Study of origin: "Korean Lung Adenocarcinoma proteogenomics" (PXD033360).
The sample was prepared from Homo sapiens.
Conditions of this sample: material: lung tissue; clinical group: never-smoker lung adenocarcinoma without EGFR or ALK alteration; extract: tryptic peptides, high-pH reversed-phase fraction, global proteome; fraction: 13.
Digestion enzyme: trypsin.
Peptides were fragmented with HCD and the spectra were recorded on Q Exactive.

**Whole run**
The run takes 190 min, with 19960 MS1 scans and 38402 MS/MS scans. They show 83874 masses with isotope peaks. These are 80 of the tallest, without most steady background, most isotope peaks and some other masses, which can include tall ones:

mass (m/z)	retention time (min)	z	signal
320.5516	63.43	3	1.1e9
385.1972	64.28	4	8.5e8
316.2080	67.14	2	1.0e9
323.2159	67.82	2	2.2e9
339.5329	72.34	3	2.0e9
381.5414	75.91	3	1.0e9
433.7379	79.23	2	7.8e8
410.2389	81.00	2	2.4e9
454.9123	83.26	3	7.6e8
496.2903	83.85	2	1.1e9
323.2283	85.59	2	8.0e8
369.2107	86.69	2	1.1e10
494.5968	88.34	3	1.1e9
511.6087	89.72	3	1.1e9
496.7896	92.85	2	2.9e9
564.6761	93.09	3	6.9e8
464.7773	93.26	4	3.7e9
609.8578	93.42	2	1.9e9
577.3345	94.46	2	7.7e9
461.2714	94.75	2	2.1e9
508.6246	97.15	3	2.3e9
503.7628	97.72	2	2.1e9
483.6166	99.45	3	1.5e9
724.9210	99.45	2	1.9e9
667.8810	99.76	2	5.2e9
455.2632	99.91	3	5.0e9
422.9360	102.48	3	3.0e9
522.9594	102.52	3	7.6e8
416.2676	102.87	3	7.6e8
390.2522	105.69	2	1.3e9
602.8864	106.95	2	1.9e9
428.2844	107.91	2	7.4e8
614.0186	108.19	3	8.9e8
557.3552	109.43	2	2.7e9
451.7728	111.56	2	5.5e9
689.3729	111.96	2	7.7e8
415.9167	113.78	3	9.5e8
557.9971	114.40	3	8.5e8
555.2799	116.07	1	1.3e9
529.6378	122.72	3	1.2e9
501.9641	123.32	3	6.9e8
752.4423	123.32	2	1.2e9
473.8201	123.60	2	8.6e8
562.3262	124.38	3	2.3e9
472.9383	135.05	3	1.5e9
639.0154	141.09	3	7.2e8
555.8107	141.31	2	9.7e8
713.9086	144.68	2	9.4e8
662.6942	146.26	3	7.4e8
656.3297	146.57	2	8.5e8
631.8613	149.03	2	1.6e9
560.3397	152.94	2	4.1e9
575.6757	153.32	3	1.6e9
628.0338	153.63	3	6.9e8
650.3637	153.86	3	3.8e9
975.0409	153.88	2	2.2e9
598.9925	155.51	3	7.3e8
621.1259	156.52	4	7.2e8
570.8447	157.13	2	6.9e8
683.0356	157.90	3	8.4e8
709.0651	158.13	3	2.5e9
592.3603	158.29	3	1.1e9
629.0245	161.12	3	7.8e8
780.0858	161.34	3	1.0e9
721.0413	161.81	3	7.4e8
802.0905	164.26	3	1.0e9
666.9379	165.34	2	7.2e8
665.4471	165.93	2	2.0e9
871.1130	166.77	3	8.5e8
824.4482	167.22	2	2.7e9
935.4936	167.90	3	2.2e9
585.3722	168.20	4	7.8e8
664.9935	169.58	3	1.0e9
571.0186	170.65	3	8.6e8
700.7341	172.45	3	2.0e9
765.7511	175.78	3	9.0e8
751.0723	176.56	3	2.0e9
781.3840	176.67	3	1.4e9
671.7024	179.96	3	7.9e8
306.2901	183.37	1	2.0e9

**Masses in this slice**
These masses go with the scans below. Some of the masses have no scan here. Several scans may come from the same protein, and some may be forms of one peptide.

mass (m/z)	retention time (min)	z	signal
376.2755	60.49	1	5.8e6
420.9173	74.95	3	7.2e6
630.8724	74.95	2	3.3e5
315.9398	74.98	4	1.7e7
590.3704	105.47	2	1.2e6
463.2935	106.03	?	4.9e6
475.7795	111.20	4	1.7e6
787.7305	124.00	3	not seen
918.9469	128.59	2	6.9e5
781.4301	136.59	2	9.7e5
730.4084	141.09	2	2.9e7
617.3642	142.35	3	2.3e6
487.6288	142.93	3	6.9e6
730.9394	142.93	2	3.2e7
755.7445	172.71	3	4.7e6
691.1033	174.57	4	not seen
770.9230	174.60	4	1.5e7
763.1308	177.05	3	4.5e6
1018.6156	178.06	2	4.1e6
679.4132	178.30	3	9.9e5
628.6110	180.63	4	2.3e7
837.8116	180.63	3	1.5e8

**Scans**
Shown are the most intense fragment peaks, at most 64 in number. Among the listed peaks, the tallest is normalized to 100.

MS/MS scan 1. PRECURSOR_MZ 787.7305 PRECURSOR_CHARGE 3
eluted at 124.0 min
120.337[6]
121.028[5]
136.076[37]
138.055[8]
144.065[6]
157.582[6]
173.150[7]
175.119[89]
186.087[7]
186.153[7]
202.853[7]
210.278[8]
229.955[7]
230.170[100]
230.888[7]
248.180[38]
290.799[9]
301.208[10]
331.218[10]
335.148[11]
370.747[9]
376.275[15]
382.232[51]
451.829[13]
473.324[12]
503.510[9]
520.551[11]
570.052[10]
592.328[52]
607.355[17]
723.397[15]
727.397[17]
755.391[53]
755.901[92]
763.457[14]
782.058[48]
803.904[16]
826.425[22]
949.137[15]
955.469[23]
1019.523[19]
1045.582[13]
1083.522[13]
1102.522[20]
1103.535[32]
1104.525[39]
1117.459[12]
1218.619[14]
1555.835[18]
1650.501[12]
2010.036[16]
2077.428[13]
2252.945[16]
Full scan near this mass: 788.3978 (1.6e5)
Top candidate: [+229.1629]-TNFYAEQGGQASDRGYLVR (secure, 99%)
From: Alanine--tRNA ligase, mitochondrial (AARS2, Q5JTZ9)
Assigned peaks:
imm Y 136.076
y1 175.119
internal QG 186.087
cleaved tag 230.170
b1 331.218
y6^2 382.232
b3 592.328
y5 607.355
a4 727.397
b4 755.391
y6 763.457
precursor-NH3^3 782.058
y15^2 803.904
b5 826.425
b6 955.469
y9-NH3 1019.523
b7 1083.522

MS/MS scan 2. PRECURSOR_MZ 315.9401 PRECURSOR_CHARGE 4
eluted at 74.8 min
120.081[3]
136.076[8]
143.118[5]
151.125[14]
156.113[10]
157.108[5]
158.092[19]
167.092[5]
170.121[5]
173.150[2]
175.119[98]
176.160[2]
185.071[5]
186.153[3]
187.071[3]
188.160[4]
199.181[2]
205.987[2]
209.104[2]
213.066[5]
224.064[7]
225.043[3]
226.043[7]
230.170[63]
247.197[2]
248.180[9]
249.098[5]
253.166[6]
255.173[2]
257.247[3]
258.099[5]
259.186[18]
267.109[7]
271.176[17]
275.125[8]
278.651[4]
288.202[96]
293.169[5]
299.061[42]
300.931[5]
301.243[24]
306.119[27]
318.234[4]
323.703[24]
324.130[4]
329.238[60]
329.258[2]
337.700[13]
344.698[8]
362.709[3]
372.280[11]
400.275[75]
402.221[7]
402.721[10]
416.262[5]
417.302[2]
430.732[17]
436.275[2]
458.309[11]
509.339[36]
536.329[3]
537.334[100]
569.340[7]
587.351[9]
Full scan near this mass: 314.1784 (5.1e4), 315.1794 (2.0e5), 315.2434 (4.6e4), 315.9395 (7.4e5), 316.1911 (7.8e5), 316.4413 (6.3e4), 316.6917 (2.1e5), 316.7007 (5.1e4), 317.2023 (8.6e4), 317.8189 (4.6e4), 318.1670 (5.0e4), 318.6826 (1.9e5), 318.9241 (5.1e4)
Top candidate: [+229.1629]-VAHHEGLIR (secure, 99%)
From: Switch-associated protein 70 (SWAP70, Q9UH65)
Assigned peaks:
y1-H2O 157.108
y1-NH3 158.092
y1 175.119
internal EG 187.071
internal AH 209.104
cleaved tag 230.170
internal HE-H2O 249.098
internal HE 267.109
y2-NH3 271.176
internal HH 275.125
y2 288.202
a1 301.243
internal HEG-H2O 306.119
internal HEG 324.130
b1 329.238
b4^2 337.700
y6^2 362.709
a2 372.280
b2 400.275
b5^2 402.221
b6^2 430.732
y4 458.309
a3 509.339
b3 537.334
y5-H2O 569.340
y5 587.351

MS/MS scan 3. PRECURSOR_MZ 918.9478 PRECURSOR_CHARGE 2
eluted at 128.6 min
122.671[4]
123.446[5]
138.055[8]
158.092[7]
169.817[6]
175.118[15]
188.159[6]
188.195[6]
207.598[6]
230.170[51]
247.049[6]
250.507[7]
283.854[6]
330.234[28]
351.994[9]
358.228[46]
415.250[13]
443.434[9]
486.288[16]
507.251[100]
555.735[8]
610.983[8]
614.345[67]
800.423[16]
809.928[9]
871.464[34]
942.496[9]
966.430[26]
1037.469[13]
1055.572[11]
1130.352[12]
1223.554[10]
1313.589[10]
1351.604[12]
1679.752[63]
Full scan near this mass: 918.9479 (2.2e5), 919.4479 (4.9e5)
Top candidate: [+229.1629]-QGAQWAALC[+57.0215]DSSSAR (secure, 99%)
From: T-cell surface glycoprotein CD5 (CD5, P06127)
Assigned peaks:
y1-NH3 158.092
y1 175.118
cleaved tag 230.170
a1 330.234
b1 358.228
b2 415.250
b3 486.288
y5 507.251
b4 614.345
b5 800.423
b6 871.464
b7 942.496
y9 966.430
y10 1037.469
b8 1055.572
y11 1223.554
y12 1351.604

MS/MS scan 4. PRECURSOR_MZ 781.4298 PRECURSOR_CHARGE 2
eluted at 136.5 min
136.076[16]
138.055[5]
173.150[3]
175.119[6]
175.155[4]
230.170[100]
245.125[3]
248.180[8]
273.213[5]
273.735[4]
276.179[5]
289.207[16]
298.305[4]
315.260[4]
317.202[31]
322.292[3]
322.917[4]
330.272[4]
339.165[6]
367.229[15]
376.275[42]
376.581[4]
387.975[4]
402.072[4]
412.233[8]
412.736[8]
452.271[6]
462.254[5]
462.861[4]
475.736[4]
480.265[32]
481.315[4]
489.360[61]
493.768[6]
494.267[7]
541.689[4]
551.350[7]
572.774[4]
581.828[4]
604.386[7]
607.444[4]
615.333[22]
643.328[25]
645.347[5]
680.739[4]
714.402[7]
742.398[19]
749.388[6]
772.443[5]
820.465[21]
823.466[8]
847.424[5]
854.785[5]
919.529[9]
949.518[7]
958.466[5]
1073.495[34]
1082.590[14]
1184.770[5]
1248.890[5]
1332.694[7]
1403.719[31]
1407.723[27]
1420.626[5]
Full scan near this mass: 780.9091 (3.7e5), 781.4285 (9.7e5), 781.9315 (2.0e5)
Top candidate: [+229.1629]-SYYVSEDLK[+229.1629] (secure, 99%)
From: Switch-associated protein 70 (SWAP70, Q9UH65)
Assigned peaks:
imm Y 136.076
cleaved tag 230.170
a1 289.207
b1 317.202
y1 376.275
a2 452.271
b2-H2O 462.254
b2 480.265
y2 489.360
y3 604.386
a3 615.333
b3 643.328
a4 714.402
b4 742.398
y5 820.465
y6 919.529
b6 958.466
b7 1073.495
y7 1082.590

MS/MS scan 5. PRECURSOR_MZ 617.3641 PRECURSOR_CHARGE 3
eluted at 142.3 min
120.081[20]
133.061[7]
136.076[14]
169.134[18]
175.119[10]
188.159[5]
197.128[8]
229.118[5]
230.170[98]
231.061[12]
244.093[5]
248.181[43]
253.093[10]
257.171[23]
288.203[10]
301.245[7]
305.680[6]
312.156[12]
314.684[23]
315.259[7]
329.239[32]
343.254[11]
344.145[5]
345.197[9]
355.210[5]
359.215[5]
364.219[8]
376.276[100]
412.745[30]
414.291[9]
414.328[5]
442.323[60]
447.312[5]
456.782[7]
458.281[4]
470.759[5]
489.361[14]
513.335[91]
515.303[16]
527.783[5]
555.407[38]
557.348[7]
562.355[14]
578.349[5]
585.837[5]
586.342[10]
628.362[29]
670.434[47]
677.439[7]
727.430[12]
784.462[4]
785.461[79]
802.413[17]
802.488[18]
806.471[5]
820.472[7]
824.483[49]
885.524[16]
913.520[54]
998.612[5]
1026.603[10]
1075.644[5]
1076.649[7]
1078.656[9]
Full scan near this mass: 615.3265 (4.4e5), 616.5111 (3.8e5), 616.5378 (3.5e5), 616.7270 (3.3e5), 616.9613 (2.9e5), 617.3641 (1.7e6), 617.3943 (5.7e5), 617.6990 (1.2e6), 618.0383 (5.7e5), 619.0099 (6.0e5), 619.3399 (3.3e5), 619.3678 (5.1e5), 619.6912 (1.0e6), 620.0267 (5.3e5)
Top candidate: [+229.1629]-VIIDDQLPVDHK[+229.1629] (secure, 99%)
From: Calpain-7 (CAPN7, Q9Y6W3)
Assigned peaks:
internal PV-CO 169.134
internal PV 197.128
internal ID 229.118
cleaved tag 230.170
internal DD 231.061
internal DQ 244.093
internal DH 253.093
y2^2 257.171
a1 301.245
y3-H2O^2 305.680
internal PVD 312.156
y3^2 314.684
b1 329.239
internal IDD 344.145
y4-H2O^2 355.210
y4^2 364.219
y1 376.276
y5^2 412.745
a2 414.328
b2 442.323
y2 513.335
b3 555.407
y3 628.362
b4 670.434
y4 727.430
b5 785.461
y5-H2O 806.471
y5 824.483
a6 885.524
b6 913.520
a7 998.612
b7 1026.603

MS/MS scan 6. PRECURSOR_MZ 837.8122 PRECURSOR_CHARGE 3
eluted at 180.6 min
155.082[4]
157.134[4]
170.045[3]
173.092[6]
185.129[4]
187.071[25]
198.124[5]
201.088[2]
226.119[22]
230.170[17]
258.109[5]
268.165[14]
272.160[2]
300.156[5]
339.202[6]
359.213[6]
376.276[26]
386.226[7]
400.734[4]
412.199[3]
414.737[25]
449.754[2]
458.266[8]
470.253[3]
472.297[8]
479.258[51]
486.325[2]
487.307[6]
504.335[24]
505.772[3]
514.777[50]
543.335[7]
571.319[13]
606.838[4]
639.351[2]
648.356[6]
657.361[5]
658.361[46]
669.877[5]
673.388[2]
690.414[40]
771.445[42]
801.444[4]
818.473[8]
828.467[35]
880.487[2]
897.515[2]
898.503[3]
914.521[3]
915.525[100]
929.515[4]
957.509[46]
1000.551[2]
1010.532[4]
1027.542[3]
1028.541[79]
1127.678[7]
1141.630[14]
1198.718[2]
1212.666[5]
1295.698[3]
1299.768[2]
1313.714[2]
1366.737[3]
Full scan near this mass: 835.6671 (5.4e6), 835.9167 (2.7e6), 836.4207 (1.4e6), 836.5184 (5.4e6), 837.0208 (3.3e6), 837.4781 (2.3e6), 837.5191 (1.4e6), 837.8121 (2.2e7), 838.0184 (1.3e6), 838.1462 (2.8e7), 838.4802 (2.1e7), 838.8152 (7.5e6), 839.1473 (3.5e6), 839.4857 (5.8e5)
Top candidate: [+229.1629]-EIADLGEALATAVIPQWQK[+229.1629] (secure, 99%)
From: Alanine--tRNA ligase, cytoplasmic (AARS1, P49588)
Assigned peaks:
internal AT-H2O 155.082
internal IA-CO 157.134
internal AT 173.092
internal IA 185.129
internal AD 187.071
internal PQ-CO 198.124
internal EA 201.088
internal PQ 226.119
cleaved tag 230.170
internal GEA 258.109
internal TAV 272.160
internal IAD 300.156
internal IPQ 339.202
b1 359.213
y1 376.276
internal PQW 412.199
y5-NH3^2 449.754
y5^2 458.266
b2 472.297
y2-H2O 486.325
y2-NH3 487.307
y2 504.335
b3 543.335
b4 658.361
y3-NH3 673.388
y3 690.414
b5 771.445
y4-NH3 801.444
y4 818.473
b6 828.467
y5-NH3 898.503
y5 915.525
a7 929.515
b7 957.509
a8 1000.551
b8-H2O 1010.532
b8 1028.541
y7 1127.678
b9 1141.630
y8 1198.718
b10 1212.666
b11-H2O 1295.698
y9 1299.768
b11 1313.714
b12-H2O 1366.737

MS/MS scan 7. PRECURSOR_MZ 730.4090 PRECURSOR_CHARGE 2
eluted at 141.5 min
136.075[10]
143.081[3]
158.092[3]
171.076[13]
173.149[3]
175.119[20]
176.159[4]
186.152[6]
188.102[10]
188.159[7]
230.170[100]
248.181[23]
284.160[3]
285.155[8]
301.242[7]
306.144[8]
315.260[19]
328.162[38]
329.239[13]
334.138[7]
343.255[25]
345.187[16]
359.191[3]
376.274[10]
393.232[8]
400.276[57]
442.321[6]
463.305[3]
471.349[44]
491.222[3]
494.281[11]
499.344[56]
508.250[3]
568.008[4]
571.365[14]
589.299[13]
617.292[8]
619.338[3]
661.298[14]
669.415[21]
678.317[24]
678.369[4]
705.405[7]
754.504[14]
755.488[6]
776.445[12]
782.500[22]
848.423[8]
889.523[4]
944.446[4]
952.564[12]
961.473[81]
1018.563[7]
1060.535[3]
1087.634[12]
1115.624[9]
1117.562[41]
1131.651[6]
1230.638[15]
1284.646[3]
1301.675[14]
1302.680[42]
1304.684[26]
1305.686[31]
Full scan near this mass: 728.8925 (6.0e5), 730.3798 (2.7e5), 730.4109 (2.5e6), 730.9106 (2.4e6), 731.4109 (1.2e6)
Top candidate: [+229.1629]-LGVP[+15.9949]GLP[+15.9949]GYP[+15.9949]GR (favoured, 75%)
From: Collagen alpha-1(V) chain (COL5A1, P20908) (or a close relative), if the peptide is right
Assigned peaks:
imm Y 136.075
internal P[+15.9949]G-CO 143.081
y1-NH3 158.092
internal P[+15.9949]G 171.076
y1 175.119
cleaved tag 230.170
internal P[+15.9949]GL 284.160
a1 315.260
y3-NH3 328.162
internal P[+15.9949]GY 334.138
b1 343.255
y3 345.187
b2 400.276
a3 471.349
y4-NH3 491.222
b3 499.344
y4 508.250
internal P[+15.9949]GLP[+15.9949]GY 617.292
y6-NH3 661.298
b5 669.415
y6 678.317
a6 754.504
b6 782.500
y8 848.423
y9-NH3 944.446
b8 952.564
y9 961.473
y10 1060.535
a9 1087.634
b9 1115.624
y11 1117.562

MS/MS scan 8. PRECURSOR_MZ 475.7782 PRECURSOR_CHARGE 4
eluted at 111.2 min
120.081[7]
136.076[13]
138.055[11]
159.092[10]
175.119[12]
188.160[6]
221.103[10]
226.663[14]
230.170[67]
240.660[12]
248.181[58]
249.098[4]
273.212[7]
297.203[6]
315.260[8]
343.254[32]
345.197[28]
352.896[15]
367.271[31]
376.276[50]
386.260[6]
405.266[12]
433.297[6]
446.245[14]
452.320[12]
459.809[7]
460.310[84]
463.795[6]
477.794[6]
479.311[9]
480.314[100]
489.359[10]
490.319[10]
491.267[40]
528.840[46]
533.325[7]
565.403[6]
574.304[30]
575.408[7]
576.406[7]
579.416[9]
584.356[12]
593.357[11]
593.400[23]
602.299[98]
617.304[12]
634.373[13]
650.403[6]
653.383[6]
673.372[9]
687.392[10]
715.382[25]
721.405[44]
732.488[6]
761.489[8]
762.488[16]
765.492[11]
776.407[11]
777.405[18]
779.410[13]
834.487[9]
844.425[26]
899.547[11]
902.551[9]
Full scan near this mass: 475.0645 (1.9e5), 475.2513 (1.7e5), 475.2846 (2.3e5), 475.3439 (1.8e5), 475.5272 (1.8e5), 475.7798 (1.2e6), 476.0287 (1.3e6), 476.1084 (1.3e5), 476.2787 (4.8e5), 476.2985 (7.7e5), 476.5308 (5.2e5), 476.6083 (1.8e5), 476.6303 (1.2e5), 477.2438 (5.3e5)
Top candidate: [+229.1629]-DEQIEHWK[+229.1629]K[+229.1629] (secure, 99%)
From: Lysine-specific histone demethylase 1A (KDM1A, O60341)
Assigned peaks:
imm W 159.092
cleaved tag 230.170
b1 345.197
y4^3 352.896
y2^2 367.271
y1 376.276
a2 446.245
y3^2 460.310
y4^2 528.840
a3 574.304
y5-H2O^2 584.356
y5^2 593.357
b3 602.299
a4 687.392
b4 715.382
b5 844.425

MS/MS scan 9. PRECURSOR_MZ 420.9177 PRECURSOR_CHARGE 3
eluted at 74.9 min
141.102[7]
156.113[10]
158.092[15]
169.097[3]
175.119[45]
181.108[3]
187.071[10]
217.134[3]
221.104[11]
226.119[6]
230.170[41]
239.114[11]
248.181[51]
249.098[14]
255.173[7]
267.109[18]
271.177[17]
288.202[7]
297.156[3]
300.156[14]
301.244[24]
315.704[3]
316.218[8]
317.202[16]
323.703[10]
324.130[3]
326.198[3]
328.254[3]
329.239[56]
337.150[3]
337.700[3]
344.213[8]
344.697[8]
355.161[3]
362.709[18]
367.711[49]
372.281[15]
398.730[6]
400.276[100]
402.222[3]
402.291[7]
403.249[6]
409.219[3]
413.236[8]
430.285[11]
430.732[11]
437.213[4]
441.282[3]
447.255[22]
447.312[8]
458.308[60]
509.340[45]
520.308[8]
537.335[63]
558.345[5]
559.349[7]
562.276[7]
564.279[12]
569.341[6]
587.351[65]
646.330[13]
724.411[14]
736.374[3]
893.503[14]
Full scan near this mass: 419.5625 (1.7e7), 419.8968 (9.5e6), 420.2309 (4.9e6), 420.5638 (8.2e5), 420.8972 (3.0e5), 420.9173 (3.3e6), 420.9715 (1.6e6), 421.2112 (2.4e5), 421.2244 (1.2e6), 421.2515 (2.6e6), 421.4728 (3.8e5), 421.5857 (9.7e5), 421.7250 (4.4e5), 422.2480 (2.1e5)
Same neutral mass as scan 2, in a different charge state and at about the same time. Shared peaks include scan 2's b4^2, b5^2, b6^2, y1, y2, y4, y5 and y6^2.
Top candidate: [+229.1629]-VAHHEGLIR (secure, 99%)
From: Switch-associated protein 70 (SWAP70, Q9UH65)
Assigned peaks:
y1-NH3 158.092
y1 175.119
internal EG 187.071
cleaved tag 230.170
internal HE-CO 239.114
internal HE-H2O 249.098
internal HE 267.109
y2-NH3 271.177
y2 288.202
internal EGL 300.156
a1 301.244
internal HEG 324.130
b1 329.239
b4^2 337.700
y6^2 362.709
a2 372.281
b2 400.276
b5^2 402.222
b6^2 430.732
internal HEGL 437.213
y4-NH3 441.282
y4 458.308
a3 509.340
b3 537.335
y5-H2O 569.341
y5 587.351
y6 724.411

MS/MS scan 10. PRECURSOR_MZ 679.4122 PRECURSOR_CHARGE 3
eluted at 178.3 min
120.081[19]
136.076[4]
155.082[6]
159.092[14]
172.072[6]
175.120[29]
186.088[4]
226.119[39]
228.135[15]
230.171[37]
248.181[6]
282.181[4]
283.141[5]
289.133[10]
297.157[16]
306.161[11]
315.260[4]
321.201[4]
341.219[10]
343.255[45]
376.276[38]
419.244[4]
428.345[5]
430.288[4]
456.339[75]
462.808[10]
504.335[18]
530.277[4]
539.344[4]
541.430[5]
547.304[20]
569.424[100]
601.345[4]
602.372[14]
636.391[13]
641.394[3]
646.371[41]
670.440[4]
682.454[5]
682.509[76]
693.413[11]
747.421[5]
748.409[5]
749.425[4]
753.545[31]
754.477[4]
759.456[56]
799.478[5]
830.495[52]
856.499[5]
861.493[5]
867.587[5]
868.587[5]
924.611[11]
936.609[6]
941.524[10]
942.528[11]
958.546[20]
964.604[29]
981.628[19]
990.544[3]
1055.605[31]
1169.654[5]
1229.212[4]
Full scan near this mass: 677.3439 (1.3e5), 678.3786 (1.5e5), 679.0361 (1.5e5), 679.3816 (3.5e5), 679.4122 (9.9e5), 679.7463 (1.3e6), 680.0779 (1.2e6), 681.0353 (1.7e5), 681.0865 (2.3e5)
Top candidate: [+229.1629]-LIILANGGPQALVQIMR (secure, 99%)
From: Junction plakoglobin (JUP, P14923)
Assigned peaks:
internal GP 155.082
internal NG 172.072
y1 175.120
internal AN 186.088
internal PQ 226.119
internal VQ 228.135
cleaved tag 230.171
internal GPQ 283.141
y2-NH3 289.133
internal PQA 297.157
y2 306.161
a1 315.260
internal LVQ 341.219
b1 343.255
y3 419.244
a2 428.345
b2 456.339
y4-NH3 530.277
a3 541.430
y4 547.304
b3 569.424
y5 646.371
b4 682.509
b5 753.545
y6 759.456
y7 830.495
b6 867.587
b6+i 868.587
b7 924.611
y8-NH3 941.524
y8-NH3+i 942.528
y8 958.546
b8-NH3 964.604
b8 981.628
y9 1055.605
y11 1169.654

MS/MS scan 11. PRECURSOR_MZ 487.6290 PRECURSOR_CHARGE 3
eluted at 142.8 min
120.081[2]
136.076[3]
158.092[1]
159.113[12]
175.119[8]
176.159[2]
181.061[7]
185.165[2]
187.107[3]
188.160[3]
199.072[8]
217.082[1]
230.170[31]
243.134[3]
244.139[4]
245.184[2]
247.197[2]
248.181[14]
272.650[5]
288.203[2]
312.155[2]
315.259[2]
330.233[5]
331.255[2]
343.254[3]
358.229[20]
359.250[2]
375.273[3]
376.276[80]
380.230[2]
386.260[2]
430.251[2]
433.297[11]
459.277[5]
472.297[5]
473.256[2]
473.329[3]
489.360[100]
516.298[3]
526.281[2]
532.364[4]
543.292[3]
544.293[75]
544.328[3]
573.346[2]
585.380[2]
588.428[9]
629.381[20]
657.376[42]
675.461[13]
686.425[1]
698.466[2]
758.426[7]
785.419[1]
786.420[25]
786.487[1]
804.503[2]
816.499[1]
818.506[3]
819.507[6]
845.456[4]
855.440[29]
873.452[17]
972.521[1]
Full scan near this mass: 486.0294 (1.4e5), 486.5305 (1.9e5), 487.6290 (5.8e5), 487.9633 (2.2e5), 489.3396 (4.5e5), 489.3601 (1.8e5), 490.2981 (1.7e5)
Top candidate: [+229.1629]-QEGLESVLK[+229.1629] (secure, 99%)
From: Junction plakoglobin (JUP, P14923)
Assigned peaks:
internal SV-CO 159.113
internal SV 187.107
internal ES-H2O 199.072
internal ES 217.082
cleaved tag 230.170
internal LE 243.134
y2^2 245.184
a1 330.233
b1 358.229
y1-NH3 359.250
y1 376.276
a2 459.277
y2 489.360
a3 516.298
b3-H2O 526.281
b3 544.293
y3 588.428
a4 629.381
b4 657.376
y4 675.461
a5 758.426
b5 786.420
y5-H2O 786.487
y5 804.503
a6 845.456
b6-H2O 855.440
b6 873.452
b7 972.521

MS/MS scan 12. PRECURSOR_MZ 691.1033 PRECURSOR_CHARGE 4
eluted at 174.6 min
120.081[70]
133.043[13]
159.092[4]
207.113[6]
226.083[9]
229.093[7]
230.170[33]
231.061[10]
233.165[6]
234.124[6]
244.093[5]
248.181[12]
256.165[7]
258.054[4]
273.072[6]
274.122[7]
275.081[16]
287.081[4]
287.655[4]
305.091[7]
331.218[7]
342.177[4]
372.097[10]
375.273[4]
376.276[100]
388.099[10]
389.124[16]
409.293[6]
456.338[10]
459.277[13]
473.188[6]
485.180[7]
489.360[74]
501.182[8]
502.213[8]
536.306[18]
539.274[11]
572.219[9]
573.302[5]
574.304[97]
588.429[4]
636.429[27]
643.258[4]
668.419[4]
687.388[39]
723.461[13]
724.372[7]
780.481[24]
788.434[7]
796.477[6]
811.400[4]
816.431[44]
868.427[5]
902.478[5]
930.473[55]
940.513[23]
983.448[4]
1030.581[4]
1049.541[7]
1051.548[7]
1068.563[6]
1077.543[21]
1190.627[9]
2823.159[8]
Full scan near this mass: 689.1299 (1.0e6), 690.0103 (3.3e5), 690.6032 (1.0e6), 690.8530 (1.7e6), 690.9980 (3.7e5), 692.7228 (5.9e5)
Top candidate: [+229.1629]-TQDLENFLC[+57.0215]NNLQC[+57.0215]GSFLK[+229.1629] via the M+2 peak (probable, 95%)
From: T-cell surface glycoprotein CD5 (CD5, P06127)
Assigned peaks:
imm F 120.081
imm C(cam) 133.043
internal NN 229.093
cleaved tag 230.170
internal QD 244.093
internal LC[+57.0215] 274.122
internal C[+57.0215]N 275.081
internal C[+57.0215]GS-H2O 287.081
internal C[+57.0215]GS 305.091
b1 331.218
internal NNL 342.177
y1 376.276
internal C[+57.0215]NN 389.124
b2 459.277
y2 489.360
b3 574.304
y3 636.429
b4 687.388
y4 723.461
y5 780.481
a5 788.434
b5 816.431
a6 902.478
b6 930.473
y6 940.513
a7 1049.541
y7-NH3 1051.548
y7 1068.563
b7 1077.543
b8 1190.627

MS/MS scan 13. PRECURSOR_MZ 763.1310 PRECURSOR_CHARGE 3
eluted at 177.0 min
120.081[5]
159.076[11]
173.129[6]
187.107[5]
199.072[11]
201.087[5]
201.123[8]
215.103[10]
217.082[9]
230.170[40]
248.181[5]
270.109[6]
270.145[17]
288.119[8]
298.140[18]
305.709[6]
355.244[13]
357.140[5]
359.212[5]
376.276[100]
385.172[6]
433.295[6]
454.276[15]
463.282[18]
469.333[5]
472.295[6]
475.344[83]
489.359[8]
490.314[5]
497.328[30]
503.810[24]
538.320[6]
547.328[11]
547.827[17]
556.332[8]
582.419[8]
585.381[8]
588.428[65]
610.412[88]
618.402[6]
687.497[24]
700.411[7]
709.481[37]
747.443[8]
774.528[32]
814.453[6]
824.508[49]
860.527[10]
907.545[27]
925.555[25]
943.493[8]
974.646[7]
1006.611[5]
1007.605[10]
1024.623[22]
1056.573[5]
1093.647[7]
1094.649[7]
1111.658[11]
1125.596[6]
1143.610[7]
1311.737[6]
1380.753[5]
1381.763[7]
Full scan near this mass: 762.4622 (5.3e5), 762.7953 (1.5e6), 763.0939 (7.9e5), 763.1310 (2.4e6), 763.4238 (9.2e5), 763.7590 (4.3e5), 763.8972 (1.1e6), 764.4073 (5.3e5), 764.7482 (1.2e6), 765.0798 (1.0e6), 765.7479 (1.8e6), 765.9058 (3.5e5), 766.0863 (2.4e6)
Top candidate: [+229.1629]-GPLIVDTVSAESLSVLVK[+229.1629] via the M+2 peak (secure, 99%)
From: Alanine--tRNA ligase, mitochondrial (AARS2, Q5JTZ9)
Assigned peaks:
internal SA 159.076
internal TV-CO 173.129
internal VS 187.107
internal DT-H2O 199.072
internal AE 201.087
internal TV 201.123
internal VD 215.103
internal DT 217.082
cleaved tag 230.170
internal SAE-H2O 270.109
internal SAE 288.119
y1 376.276
a3 469.333
y2 475.344
b3 497.328
internal PLIVD 538.320
a4 582.419
y3 588.428
b4 610.412
y4 687.497
b5 709.481
y5 774.528
b6 824.508
b7-H2O 907.545
b7 925.555
y7 974.646
b8-H2O 1006.611
b8-H2O+i 1007.605
b8 1024.623
b9-H2O 1093.647
b9-H2O+i 1094.649
b9 1111.658
b11 1311.737
b12-H2O 1380.753
b12-H2O+i 1381.763

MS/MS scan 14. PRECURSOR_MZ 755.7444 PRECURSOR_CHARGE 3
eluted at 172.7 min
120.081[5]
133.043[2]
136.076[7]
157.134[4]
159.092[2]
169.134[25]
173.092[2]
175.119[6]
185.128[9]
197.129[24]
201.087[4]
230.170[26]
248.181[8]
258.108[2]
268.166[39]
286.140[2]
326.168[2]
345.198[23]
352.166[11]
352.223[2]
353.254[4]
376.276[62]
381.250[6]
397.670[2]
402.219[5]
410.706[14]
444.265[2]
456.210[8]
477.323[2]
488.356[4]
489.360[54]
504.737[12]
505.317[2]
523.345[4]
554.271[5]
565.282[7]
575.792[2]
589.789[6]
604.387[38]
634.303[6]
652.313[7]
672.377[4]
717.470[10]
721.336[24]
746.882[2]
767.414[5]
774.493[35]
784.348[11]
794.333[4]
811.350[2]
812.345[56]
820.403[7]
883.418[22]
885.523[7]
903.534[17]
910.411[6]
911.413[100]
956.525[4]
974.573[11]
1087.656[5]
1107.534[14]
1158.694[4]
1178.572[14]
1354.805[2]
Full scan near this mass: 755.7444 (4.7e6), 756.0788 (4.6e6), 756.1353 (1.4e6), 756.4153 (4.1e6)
Top candidate: [+229.1629]-N[+0.9840]GYSC[+57.0215]VPVALAEGLDIK[+229.1629] (secure, 99%)
From: Lysine-specific histone demethylase 1A (KDM1A, O60341)
Assigned peaks:
imm C(cam) 133.043
imm Y 136.076
internal AL-CO 157.134
internal VP-CO 169.134
internal AE-CO 173.092
internal AL 185.128
internal VP 197.129
internal AE 201.087
cleaved tag 230.170
internal AEG 258.108
internal PVA 268.166
internal GLD 286.140
b1 345.198
y1 376.276
internal PVAL 381.250
b2 402.219
y2 489.360
b3 565.282
y3 604.387
b4-H2O 634.303
b4 652.313
y4 717.470
y5 774.493
a5 784.348
b5-H2O 794.333
b5 812.345
a6 883.418
y6-H2O 885.523
y6 903.534
b6 911.413
y7 974.573
y8 1087.656
b8 1107.534
y9 1158.694
b9 1178.572
y11 1354.805

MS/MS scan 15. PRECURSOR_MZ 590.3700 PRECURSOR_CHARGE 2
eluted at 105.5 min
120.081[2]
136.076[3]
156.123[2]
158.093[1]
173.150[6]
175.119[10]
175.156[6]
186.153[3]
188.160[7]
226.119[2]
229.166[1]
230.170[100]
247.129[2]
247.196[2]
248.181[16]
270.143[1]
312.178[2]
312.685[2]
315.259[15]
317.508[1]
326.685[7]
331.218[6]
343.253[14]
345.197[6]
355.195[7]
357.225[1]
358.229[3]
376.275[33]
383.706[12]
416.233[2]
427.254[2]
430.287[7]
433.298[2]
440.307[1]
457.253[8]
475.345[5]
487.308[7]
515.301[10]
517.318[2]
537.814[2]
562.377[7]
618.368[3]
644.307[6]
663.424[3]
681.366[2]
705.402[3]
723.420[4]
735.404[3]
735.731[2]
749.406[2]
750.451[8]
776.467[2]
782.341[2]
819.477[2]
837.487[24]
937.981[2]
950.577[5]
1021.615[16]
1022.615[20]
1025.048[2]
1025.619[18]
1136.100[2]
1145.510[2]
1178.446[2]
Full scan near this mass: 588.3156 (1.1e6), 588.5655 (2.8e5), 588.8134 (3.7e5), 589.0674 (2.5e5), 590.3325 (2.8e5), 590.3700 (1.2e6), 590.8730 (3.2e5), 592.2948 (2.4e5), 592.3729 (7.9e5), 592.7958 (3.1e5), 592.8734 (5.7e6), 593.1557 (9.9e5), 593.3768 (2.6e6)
Top candidate: [+229.1629]-ISSTSVK[+229.1629] (secure, 99%)
From: Calpain-7 (CAPN7, Q9Y6W3)
Assigned peaks:
cleaved tag 230.170
a1 315.259
b1 343.253
y1 376.275
b2 430.287
y2 475.345
b3 517.318
y3 562.377
b4 618.368
y4 663.424
b5 705.402
y5 750.451
y6-H2O 819.477
y6 837.487

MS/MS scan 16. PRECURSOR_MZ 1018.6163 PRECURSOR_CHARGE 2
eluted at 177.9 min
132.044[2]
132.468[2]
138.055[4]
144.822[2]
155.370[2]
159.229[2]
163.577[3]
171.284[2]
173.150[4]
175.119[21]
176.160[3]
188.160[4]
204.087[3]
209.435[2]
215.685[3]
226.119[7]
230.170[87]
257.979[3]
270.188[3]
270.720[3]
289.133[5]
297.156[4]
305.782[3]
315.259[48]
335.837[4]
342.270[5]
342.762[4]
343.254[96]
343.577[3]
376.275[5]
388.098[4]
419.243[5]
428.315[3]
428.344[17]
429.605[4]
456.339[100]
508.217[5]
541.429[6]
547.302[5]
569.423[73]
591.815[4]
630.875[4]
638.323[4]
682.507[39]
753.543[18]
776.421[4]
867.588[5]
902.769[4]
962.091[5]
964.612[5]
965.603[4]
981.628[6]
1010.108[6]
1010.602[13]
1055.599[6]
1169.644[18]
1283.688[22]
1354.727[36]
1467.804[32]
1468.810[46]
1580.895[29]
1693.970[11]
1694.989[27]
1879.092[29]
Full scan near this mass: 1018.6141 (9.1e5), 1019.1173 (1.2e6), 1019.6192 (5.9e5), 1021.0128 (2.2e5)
The same neutral mass as scan 10, at another charge and at about the same time. Recurring here: scan 10's b5, b6, b8, y1, y3, y4, y9 and y11.
Top candidate: [+229.1629]-LIILANGGPQALVQIMR (secure, 99%)
From: Junction plakoglobin (JUP, P14923)
Assigned peaks:
y1 175.119
internal PQ 226.119
cleaved tag 230.170
y2-NH3 289.133
internal PQA 297.156
a1 315.259
b1 343.254
y3 419.243
a2 428.344
b2 456.339
a3 541.429
y4 547.302
b3 569.423
b4 682.507
b5 753.543
b6 867.588
b8 981.628
precursor-NH3^2 1010.108
precursor-NH3^2+i 1010.602
y9 1055.599
y11 1169.644
y12 1283.688
y13 1354.727
y14 1467.804
y14+i 1468.810
y15 1580.895
y16 1693.970

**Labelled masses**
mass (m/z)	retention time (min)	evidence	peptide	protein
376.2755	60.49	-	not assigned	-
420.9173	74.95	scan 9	[+229.1629]-VAHHEGLIR	SWAP70
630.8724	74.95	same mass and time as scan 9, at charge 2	[+229.1629]-VAHHEGLIR	SWAP70
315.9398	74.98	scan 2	[+229.1629]-VAHHEGLIR	SWAP70
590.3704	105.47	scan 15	[+229.1629]-ISSTSVK[+229.1629]	CAPN7
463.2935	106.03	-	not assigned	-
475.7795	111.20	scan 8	[+229.1629]-DEQIEHWK[+229.1629]K[+229.1629]	KDM1A
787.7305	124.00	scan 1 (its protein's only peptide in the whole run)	[+229.1629]-TNFYAEQGGQASDRGYLVR	AARS2 (rests on one peptide)
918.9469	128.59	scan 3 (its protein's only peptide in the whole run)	[+229.1629]-QGAQWAALC[+57.0215]DSSSAR	CD5 (rests on one peptide)
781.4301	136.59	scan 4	[+229.1629]-SYYVSEDLK[+229.1629]	SWAP70
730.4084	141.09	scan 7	[+229.1629]-LGVP[+15.9949]GLP[+15.9949]GYP[+15.9949]GR (uncertain)	COL5A1 (or a close relative), if the peptide is right
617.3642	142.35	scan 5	[+229.1629]-VIIDDQLPVDHK[+229.1629]	CAPN7
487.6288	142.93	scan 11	[+229.1629]-QEGLESVLK[+229.1629]	JUP
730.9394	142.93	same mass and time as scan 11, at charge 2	[+229.1629]-QEGLESVLK[+229.1629]	JUP
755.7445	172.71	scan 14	[+229.1629]-N[+0.9840]GYSC[+57.0215]VPVALAEGLDIK[+229.1629]	KDM1A
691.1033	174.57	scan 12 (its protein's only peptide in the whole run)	[+229.1629]-TQDLENFLC[+57.0215]NNLQC[+57.0215]GSFLK[+229.1629] via the M+2 peak	CD5 (rests on one peptide)
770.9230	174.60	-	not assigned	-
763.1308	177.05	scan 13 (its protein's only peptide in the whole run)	[+229.1629]-GPLIVDTVSAESLSVLVK[+229.1629] via the M+2 peak	AARS2 (rests on one peptide)
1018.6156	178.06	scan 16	[+229.1629]-LIILANGGPQALVQIMR	JUP
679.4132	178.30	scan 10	[+229.1629]-LIILANGGPQALVQIMR	JUP
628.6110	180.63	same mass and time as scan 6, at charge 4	[+229.1629]-EIADLGEALATAVIPQWQK[+229.1629]	AARS1
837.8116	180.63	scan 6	[+229.1629]-EIADLGEALATAVIPQWQK[+229.1629]	AARS1

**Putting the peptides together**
- Scans 1 and 13: 2 peptides of Alanine--tRNA ligase, mitochondrial (AARS2, Q5JTZ9). These scans cover residues 562-580 and 881-898 of its 985 residues.
- Scans 2, 4 and 9: 2 peptides of Switch-associated protein 70 (SWAP70, Q9UH65). These scans cover residues 240-248 and 538-546 of its 585 residues.
- Scans 3 and 12: 2 peptides of T-cell surface glycoprotein CD5 (CD5, P06127). These scans cover residues 193-211 and 293-307 of its 495 residues.
- Scans 5 and 15: 2 peptides of Calpain-7 (CAPN7, Q9Y6W3). These scans cover residues 161-167 and 345-356 of its 813 residues.
- Scans 8 and 14: 2 peptides of Lysine-specific histone demethylase 1A (KDM1A, O60341). These scans cover residues 425-433 and 569-585 of its 852 residues.
- Scans 10, 11 and 16: 2 peptides of Junction plakoglobin (JUP, P14923). These scans cover residues 304-320 and 386-394 of its 745 residues.